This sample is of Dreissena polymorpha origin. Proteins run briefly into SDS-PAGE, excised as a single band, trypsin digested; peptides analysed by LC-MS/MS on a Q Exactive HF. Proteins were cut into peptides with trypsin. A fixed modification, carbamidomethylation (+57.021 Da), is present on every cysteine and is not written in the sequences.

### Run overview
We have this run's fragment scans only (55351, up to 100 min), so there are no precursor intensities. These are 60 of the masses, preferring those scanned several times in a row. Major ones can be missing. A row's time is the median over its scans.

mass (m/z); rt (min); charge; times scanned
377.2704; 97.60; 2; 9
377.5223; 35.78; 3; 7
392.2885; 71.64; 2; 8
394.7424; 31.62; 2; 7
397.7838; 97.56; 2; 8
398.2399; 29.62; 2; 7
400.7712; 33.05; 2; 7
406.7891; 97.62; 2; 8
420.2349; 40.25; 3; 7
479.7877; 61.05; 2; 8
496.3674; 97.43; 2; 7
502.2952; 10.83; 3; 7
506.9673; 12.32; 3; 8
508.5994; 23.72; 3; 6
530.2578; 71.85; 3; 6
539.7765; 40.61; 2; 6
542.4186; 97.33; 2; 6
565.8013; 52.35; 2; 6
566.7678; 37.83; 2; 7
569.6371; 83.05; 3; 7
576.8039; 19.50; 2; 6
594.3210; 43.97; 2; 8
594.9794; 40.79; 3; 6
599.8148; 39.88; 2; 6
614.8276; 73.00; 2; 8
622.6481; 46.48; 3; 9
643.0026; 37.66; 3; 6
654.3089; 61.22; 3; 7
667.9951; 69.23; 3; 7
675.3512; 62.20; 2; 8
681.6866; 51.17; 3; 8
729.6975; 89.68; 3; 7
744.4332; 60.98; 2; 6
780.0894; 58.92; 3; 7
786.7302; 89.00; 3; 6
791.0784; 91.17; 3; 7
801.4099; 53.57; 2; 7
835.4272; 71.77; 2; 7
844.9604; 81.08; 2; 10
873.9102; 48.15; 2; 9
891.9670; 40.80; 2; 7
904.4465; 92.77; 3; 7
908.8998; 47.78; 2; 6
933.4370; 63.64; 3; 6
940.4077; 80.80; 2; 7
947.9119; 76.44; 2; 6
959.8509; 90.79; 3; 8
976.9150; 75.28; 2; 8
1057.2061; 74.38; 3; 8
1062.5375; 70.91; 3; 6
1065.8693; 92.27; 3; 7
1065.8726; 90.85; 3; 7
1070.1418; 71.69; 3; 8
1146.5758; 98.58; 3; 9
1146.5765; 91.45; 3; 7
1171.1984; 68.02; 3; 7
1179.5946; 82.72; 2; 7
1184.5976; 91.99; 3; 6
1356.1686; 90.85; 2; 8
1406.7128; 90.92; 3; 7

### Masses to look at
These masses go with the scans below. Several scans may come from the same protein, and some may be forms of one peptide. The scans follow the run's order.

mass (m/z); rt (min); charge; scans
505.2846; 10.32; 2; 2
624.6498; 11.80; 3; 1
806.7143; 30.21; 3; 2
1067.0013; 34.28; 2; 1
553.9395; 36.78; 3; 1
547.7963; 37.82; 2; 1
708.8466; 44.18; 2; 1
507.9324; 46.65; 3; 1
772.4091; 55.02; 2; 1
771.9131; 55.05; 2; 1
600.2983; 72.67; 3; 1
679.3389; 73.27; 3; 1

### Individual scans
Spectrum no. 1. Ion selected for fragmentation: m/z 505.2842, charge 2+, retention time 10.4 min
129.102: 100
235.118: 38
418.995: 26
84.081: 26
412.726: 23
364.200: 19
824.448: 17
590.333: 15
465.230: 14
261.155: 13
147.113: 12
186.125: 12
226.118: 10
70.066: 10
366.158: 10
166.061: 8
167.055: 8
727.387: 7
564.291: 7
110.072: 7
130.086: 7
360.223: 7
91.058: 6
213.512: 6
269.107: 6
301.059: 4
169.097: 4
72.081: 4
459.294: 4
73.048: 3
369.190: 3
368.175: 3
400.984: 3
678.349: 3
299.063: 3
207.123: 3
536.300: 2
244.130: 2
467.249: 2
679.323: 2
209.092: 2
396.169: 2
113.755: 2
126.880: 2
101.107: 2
What each peak is:
147.113,y1
261.155,y2
360.223,y3
459.294,y4
590.333,y5
727.387,y6
364.200,y6 2+
824.448,y7
412.726,y7 2+
186.125,b2
129.102,y1-H2O
130.086,y1-NH3
244.130,y2-NH3
169.097,b2-NH3
366.158,int PHM
368.175,int HMV
465.230,int PHMV
70.066,imm(P)
72.081,imm(V)
84.081,imm(K-NH3)
101.107,imm(K)
110.072,imm(H)
Sequence: GKPHMVVNK
Reliability: 99%
From: Tubulin polymerization-promoting protein family member 3 (DPMN_035444, A0A9D4MAK8)

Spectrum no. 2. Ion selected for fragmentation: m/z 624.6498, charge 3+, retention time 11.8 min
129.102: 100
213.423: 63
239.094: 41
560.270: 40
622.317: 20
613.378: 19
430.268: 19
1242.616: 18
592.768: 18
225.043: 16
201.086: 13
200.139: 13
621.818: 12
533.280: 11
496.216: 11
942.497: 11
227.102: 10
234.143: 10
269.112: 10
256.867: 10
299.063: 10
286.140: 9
What each peak is:
234.143,y2
430.268,y4
1242.616,y11
621.818,y11 2+
200.139,b2
129.102,y1-H2O
Sequence: AKETAEPENQTDKPVSK
Reliability: 90%
From: SAM-dependent MTase RsmB/NOP-type domain-containing protein (DPMN_162895, A0A9D4EQ76)

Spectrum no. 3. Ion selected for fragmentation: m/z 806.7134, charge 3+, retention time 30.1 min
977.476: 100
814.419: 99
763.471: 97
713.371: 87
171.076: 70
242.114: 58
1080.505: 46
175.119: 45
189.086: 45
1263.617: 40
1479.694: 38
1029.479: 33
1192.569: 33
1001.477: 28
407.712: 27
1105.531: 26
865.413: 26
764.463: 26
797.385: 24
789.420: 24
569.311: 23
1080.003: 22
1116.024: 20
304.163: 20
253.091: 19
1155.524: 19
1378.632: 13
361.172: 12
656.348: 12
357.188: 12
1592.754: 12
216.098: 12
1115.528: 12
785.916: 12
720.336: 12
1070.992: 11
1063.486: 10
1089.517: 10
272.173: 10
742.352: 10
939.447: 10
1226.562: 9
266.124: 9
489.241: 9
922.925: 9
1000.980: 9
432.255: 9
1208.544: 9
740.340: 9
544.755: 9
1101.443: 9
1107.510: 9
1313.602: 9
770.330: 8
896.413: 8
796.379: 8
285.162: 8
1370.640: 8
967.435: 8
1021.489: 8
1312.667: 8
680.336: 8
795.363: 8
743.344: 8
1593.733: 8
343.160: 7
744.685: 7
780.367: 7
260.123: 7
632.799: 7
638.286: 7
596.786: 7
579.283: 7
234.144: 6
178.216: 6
What each peak is:
175.119,y1
304.163,y2
432.255,y3
569.311,y4
285.162,y4 2+
656.348,y5
713.371,y6
357.188,y6 2+
814.419,y7
407.712,y7 2+
977.476,y8
489.241,y8 2+
1105.531,y9
1192.569,y10
596.786,y10 2+
1263.617,y11
1378.632,y12
1479.694,y13
740.340,y13 2+
1592.754,y14
865.413,y15 2+
922.925,y16 2+
1000.980,y18 2+
1029.479,y19 2+
1080.003,y20 2+
720.336,y20 3+
1115.528,y21 2+
189.086,b2
260.123,b3
361.172,b4
939.447,b10
1155.524,b12
1226.562,b13
1313.602,b14
797.385,y7-NH3
544.755,y9-NH3 2+
1070.992,y20-H2O 2+
171.076,b2-H2O
242.114,b3-H2O
343.160,b4-H2O
1208.544,b13-H2O
216.098,int SQ
253.091,int DH
1080.505,y20 2+ iso1
1116.024,y21 2+ iso1
Sequence: TSATGGVDHLTDASQYTGSHKER
Reliability: 99%
From: Tubulin polymerization-promoting protein family member 3 (DPMN_035444, A0A9D4MAK8)

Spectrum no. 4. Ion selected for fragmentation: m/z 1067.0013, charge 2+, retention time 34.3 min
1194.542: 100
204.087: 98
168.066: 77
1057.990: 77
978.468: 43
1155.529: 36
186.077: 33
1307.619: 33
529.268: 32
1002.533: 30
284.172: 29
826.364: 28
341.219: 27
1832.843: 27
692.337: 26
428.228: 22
Relative to scan 3, the neutral mass is about 285.13 Da lighter. The peaks in common include that scan's b12. Shifted by that mass: that scan's y8 to 692.337 (y6 here), y11 to 978.468 (y9 here), y13 to 1194.542 (y11 here), y14 to 1307.619 (y12 here).
What each peak is:
284.172,y2
428.228,y4
529.268,y5
692.337,y6
978.468,y9
1194.542,y11
1307.619,y12
826.364,b9
1155.529,b12
1057.990,prec-H2O 2+
Sequence: TSATGGVDHLTDASQYTGSHK
Reliability: 90%
From: Tubulin polymerization-promoting protein family member 3 (DPMN_035444, A0A9D4MAK8)

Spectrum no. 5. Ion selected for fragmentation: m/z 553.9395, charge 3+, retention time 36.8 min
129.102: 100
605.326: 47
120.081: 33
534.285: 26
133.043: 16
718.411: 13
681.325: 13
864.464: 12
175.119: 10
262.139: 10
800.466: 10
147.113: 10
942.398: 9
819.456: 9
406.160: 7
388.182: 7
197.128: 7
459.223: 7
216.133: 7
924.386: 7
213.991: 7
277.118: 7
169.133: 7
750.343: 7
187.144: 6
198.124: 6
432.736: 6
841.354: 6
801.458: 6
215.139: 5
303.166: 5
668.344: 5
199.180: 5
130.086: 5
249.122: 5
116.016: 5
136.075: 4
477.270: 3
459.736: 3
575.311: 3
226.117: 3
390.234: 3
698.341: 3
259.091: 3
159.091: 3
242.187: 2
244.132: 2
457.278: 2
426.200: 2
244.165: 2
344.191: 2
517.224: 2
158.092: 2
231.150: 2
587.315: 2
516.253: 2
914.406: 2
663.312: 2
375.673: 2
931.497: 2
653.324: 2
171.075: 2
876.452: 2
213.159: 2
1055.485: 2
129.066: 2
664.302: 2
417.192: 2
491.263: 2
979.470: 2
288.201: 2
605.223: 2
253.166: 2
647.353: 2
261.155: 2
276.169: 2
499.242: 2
What each peak is:
147.113,y1
262.139,y2
390.234,y3
477.270,y4
534.285,y5
605.326,y6
303.166,y6 2+
718.411,y7
819.456,y8
979.470,y9
276.169,b2
681.325,b5
841.354,b6
942.398,b7
1055.485,b8
129.102,y1-H2O
130.086,y1-NH3
244.132,y2-H2O
587.315,y6-H2O
801.458,y8-H2O
388.182,b3-NH3
516.253,b4-H2O
517.224,b4-NH3
663.312,b5-H2O
664.302,b5-NH3
924.386,b7-H2O
653.324,a5
914.406,a7
129.066,int AG
187.144,int TL-CO
197.128,int TL-H2O
198.124,int SK-H2O
215.139,int TL
216.133,int SK
249.122,int FE-CO
259.091,int EE
277.118,int FE
344.191,int AGSK
406.160,int FEE
120.081,imm(F)
133.043,imm(C(cam))
Sequence: KFEEFCTLAGSKDK
Reliability: 99%
From: Tubulin polymerization-promoting protein family member 3 (DPMN_035444, A0A9D4MAK8)

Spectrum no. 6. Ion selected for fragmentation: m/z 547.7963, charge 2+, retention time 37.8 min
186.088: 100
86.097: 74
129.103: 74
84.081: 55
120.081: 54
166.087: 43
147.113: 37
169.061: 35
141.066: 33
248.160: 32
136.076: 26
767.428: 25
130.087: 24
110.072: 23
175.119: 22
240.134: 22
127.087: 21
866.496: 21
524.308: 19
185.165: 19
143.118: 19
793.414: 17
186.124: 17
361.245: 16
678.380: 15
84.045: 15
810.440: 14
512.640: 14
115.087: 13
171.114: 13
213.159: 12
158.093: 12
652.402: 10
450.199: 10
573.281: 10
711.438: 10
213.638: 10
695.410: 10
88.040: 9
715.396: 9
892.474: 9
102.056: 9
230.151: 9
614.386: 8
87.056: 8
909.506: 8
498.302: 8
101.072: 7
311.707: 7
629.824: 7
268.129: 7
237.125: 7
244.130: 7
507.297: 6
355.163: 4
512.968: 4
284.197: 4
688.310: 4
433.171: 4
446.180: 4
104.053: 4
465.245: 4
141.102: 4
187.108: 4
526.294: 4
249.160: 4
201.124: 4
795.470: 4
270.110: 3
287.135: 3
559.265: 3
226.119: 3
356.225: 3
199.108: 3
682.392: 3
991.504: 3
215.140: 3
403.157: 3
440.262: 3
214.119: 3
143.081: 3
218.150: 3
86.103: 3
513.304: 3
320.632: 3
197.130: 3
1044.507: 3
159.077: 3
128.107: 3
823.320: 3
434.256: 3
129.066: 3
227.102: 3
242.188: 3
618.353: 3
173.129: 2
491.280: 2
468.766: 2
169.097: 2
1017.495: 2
What each peak is:
147.113,y1
248.160,y2
361.245,y3
524.308,y4
695.410,y5
810.440,y6
909.506,y7
186.088,b2
129.103,y1-H2O
130.087,y1-NH3
230.151,y2-H2O
678.380,y5-NH3
793.414,y6-NH3
892.474,y7-NH3
169.061,b2-NH3
268.129,b3-NH3
158.093,a2
450.199,int DK[+43.0058]Y
84.081,imm(K-NH3)
86.097,imm(L/I)
87.056,imm(N)
88.040,imm(D)
136.076,imm(Y)
Sequence: ANVDK[+43.0058]YITK
Reliability: 90%
From: Tubulin polymerization-promoting protein family member 3 (DPMN_035444, A0A9D4MAK8)

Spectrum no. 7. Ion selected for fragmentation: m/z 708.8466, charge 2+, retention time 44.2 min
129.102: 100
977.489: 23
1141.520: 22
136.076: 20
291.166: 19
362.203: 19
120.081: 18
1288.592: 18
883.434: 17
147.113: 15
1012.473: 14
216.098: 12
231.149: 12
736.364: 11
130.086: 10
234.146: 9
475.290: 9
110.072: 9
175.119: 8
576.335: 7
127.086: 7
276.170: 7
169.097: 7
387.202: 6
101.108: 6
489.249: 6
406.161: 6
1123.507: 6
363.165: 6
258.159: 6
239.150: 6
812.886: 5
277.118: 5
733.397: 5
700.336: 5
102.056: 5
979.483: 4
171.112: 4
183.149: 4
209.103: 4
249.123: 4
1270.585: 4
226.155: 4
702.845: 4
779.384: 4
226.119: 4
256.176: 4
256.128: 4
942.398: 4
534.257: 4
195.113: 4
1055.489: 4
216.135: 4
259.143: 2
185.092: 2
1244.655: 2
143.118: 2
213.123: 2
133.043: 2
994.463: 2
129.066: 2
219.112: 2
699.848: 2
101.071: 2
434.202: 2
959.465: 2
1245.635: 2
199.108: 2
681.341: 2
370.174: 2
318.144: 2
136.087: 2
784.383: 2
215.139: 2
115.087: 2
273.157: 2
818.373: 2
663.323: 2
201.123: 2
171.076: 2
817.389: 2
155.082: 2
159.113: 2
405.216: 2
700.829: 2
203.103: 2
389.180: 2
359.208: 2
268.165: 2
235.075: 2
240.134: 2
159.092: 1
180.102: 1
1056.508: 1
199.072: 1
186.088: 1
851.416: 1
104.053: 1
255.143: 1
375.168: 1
Compared with scan 5, the neutral mass is about 243.12 Da lighter. Shared peaks include scan 5's b2, b7, b8 and y1. Shifted by that mass: that scan's y4 to 234.146 (y2 here), y5 to 291.166 (y3 here), y6 to 362.203 (y4 here), y7 to 475.290 (y5 here), y8 to 576.335 (y6 here).
What each peak is:
147.113,y1
234.146,y2
291.166,y3
362.203,y4
475.290,y5
576.335,y6
736.364,y7
883.434,y8
1012.473,y9
1141.520,y10
1288.592,y11
276.170,b2
405.216,b3
534.257,b4
942.398,b7
1055.489,b8
1270.585,b11
129.102,y1-H2O
130.086,y1-NH3
216.135,y2-H2O
273.157,y3-H2O
994.463,y9-H2O
1123.507,y10-H2O
258.159,b2-H2O
259.143,b2-NH3
387.202,b3-H2O
663.323,b5-H2O
101.108,a1
699.848,prec-H2O 2+
700.336,prec-NH3 2+
101.071,int AG-CO
129.066,int AG
215.139,int TL
216.098,int AGS
249.123,int FE-CO
277.118,int FE
375.168,int CTL
406.161,int FEE
102.056,imm(E)
120.081,imm(F)
133.043,imm(C(cam))
Sequence: KFEEFCTLAGSK
Reliability: 99%
From: Tubulin polymerization-promoting protein family member 3 (DPMN_035444, A0A9D4MAK8)

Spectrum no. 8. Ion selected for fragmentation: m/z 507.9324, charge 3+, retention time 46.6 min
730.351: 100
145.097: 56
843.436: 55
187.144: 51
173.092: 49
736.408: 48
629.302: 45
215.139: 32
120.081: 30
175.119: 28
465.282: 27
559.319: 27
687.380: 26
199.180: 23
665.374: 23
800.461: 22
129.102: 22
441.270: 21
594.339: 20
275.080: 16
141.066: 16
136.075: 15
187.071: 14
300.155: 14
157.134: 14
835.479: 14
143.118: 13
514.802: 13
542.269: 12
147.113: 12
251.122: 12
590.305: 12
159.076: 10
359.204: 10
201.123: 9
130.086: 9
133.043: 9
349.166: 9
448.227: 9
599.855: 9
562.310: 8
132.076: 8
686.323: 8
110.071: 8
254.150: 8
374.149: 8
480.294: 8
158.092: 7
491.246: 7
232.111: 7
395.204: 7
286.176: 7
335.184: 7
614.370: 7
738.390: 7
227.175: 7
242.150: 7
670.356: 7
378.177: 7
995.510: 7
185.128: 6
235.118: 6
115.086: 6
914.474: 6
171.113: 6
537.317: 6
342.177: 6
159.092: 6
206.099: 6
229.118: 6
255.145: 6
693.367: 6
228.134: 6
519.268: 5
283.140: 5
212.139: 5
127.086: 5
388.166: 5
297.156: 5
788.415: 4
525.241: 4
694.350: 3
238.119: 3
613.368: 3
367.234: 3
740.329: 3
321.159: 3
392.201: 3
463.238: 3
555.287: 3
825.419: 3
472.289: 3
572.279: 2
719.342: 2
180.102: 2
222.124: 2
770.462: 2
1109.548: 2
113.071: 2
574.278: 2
What each peak is:
147.113,y1
480.294,y4
537.317,y5
594.339,y6
665.374,y7
736.408,y8
835.479,y9
995.510,y10
1109.548,y11
555.287,y11 2+
187.071,b2
300.155,b3
129.102,y1-H2O
130.086,y1-NH3
159.076,a2
110.071,imm(H)
133.043,imm(C(cam))
Sequence: ADLINCVAAGGPHVK
Reliability: 99%
From: Tubulin polymerization-promoting protein family member 3 (DPMN_035444, A0A9D4MAK8)

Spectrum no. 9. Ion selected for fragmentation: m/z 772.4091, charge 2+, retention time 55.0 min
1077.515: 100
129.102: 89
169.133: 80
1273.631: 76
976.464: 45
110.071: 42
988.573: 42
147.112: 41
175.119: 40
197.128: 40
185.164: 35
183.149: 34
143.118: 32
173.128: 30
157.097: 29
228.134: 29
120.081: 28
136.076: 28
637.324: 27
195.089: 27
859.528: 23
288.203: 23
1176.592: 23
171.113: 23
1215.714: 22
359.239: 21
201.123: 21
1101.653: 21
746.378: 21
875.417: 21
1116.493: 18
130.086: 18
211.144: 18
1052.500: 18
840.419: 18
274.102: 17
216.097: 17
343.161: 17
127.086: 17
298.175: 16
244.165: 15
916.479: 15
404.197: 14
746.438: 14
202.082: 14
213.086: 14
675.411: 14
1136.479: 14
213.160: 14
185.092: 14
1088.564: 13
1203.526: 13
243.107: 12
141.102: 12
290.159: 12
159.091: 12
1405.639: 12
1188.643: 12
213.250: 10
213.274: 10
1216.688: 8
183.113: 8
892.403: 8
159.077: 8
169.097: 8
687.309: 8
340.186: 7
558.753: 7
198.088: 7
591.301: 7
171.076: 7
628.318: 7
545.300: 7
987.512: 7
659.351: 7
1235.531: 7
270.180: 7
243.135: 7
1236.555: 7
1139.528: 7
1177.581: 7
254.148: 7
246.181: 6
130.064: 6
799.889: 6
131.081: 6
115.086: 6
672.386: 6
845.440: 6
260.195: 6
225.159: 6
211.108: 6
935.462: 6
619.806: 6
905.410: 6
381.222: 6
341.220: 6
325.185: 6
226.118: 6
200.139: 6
What each peak is:
175.119,y1
288.203,y2
359.239,y3
545.300,y5
659.351,y6
746.378,y7
875.417,y8
976.464,y9
1077.515,y10
1176.592,y11
1273.631,y12
637.324,y12 2+
157.097,b2
270.180,b3
628.318,y12-H2O 2+
129.102,a2
298.175,int PVT
Sequence: GVLPVTTESNADALR via the M+1 peak
Reliability: 99%
From: Uncharacterized protein (DPMN_157928, A0A9D4EIW0)

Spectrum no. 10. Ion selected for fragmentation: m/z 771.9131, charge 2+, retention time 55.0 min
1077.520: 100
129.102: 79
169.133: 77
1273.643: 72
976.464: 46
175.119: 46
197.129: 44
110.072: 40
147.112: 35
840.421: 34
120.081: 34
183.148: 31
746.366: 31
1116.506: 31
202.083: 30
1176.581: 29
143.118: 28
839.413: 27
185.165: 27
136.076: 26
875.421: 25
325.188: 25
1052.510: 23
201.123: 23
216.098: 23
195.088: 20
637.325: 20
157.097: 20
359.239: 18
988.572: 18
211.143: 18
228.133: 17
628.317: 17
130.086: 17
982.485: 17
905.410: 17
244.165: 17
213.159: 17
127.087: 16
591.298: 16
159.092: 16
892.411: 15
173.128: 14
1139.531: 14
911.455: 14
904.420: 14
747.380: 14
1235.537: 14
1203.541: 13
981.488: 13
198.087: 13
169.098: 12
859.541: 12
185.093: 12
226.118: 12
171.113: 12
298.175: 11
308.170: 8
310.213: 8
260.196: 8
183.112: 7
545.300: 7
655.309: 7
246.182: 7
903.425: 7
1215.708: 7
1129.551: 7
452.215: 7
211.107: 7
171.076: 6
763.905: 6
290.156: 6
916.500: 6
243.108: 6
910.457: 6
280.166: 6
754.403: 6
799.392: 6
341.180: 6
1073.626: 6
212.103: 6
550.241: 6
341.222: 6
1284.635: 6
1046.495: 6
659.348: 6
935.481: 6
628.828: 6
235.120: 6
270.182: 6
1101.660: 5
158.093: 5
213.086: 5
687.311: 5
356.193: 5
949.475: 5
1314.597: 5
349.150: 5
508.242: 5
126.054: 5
What each peak is:
175.119,y1
359.239,y3
545.300,y5
659.348,y6
746.366,y7
875.421,y8
976.464,y9
1077.520,y10
1176.581,y11
1273.643,y12
637.325,y12 2+
157.097,b2
270.182,b3
158.093,y1-NH3
628.317,y12-H2O 2+
981.488,b10-NH3
1052.510,b11-NH3
129.102,a2
280.166,int PVT-H2O
298.175,int PVT
310.213,int VLP
Sequence: GVLPVTTESNADALR
Reliability: 99%
From: Uncharacterized protein (DPMN_157928, A0A9D4EIW0)

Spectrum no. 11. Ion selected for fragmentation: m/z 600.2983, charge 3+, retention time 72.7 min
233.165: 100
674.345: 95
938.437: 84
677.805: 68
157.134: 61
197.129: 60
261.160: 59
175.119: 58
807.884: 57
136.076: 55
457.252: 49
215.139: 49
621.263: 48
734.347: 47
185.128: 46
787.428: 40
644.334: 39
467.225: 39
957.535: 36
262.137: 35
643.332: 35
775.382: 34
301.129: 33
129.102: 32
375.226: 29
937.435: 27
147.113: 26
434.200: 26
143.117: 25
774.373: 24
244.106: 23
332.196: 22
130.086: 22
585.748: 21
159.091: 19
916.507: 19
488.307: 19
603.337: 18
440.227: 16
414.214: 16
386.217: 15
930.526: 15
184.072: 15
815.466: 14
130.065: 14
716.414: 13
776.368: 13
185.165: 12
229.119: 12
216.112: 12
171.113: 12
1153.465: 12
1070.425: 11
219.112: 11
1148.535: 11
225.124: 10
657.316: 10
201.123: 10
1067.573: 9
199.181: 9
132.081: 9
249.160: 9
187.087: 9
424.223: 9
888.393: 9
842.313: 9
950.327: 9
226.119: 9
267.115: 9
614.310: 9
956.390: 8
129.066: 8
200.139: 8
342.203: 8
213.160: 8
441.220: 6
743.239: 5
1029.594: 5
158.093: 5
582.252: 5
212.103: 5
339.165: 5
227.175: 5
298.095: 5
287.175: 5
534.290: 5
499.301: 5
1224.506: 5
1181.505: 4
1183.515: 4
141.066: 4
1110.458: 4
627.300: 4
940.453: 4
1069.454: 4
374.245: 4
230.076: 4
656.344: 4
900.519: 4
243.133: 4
What each peak is:
175.119,y1
467.225,y3
582.252,y4
434.200,y6 2+
585.748,y9 2+
621.263,y10 2+
677.805,y11 2+
734.347,y12 2+
807.884,y13 2+
185.128,b2
332.196,b3
158.093,y1-NH3
1153.465,y9-NH3
1224.506,y10-NH3
157.134,a2
374.245,int LFL
136.076,imm(Y)
Sequence: ALFLLAGMDREDYER
Reliability: 99%
From: SAM-dependent MTase RsmB/NOP-type domain-containing protein (DPMN_162895, A0A9D4EQ76)

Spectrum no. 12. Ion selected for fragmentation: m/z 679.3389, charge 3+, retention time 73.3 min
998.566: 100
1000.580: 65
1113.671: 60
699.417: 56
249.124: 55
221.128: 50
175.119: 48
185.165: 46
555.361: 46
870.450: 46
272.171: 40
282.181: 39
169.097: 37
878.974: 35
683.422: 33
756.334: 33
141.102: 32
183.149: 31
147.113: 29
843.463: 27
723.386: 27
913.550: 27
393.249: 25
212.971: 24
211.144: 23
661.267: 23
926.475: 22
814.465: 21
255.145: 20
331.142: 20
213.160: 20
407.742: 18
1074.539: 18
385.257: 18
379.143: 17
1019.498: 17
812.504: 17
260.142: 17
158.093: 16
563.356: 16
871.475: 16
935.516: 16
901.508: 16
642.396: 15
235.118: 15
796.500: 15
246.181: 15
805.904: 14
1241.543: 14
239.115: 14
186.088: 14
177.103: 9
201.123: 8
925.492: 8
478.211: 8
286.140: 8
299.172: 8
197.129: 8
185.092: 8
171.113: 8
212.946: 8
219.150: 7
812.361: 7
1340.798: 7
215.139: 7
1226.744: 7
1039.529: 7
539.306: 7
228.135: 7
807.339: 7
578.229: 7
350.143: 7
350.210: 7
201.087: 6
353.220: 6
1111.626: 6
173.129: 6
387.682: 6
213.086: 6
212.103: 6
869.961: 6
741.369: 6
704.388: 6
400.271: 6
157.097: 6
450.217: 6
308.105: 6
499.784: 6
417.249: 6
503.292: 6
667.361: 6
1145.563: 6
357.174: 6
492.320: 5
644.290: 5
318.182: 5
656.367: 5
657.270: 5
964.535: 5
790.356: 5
What each peak is:
147.113,y1
246.181,y2
393.249,y3
197.129,y3 2+
492.320,y4
563.356,y5
282.181,y5 2+
723.386,y6
870.450,y7
1074.539,y9
213.160,b2
1019.498,b10
185.165,a2
Sequence: VLPHDNNTAGFFCAVFVK
Reliability: 99%
From: SAM-dependent MTase RsmB/NOP-type domain-containing protein (DPMN_162895, A0A9D4EQ76)

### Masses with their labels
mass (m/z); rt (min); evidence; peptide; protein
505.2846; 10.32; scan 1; GKPHMVVNK; Tubulin polymerization-promoting protein family member 3 (A0A9D4MAK8)
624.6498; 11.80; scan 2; AKETAEPENQTDKPVSK; SAM-dependent MTase RsmB/NOP-type domain-containing protein (A0A9D4EQ76)
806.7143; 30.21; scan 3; TSATGGVDHLTDASQYTGSHKER; Tubulin polymerization-promoting protein family member 3 (A0A9D4MAK8)
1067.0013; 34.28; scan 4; TSATGGVDHLTDASQYTGSHK; Tubulin polymerization-promoting protein family member 3 (A0A9D4MAK8)
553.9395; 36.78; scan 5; KFEEFCTLAGSKDK; Tubulin polymerization-promoting protein family member 3 (A0A9D4MAK8)
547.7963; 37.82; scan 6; ANVDK[+43.0058]YITK; Tubulin polymerization-promoting protein family member 3 (A0A9D4MAK8)
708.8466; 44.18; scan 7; KFEEFCTLAGSK; Tubulin polymerization-promoting protein family member 3 (A0A9D4MAK8)
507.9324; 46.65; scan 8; ADLINCVAAGGPHVK; Tubulin polymerization-promoting protein family member 3 (A0A9D4MAK8)
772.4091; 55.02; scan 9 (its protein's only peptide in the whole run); GVLPVTTESNADALR via the M+1 peak; Uncharacterized protein (A0A9D4EIW0) (rests on one peptide)
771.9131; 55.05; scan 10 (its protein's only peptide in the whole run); GVLPVTTESNADALR; Uncharacterized protein (A0A9D4EIW0) (rests on one peptide)
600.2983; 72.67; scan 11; ALFLLAGMDREDYER; SAM-dependent MTase RsmB/NOP-type domain-containing protein (A0A9D4EQ76)
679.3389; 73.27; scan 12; VLPHDNNTAGFFCAVFVK; SAM-dependent MTase RsmB/NOP-type domain-containing protein (A0A9D4EQ76)

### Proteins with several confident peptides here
- Scans 1, 3, 4, 5, 6, 7 and 8: 7 peptides of Tubulin polymerization-promoting protein family member 3 (DPMN_035444, A0A9D4MAK8). These scans cover residues 11-24, 65-82, 109-123 and 127-149 of its 184 residues.
- Scans 2, 11 and 12: 3 peptides of SAM-dependent MTase RsmB/NOP-type domain-containing protein (DPMN_162895, A0A9D4EQ76). These scans cover residues 252-269, 308-324 and 566-580 of its 600 residues.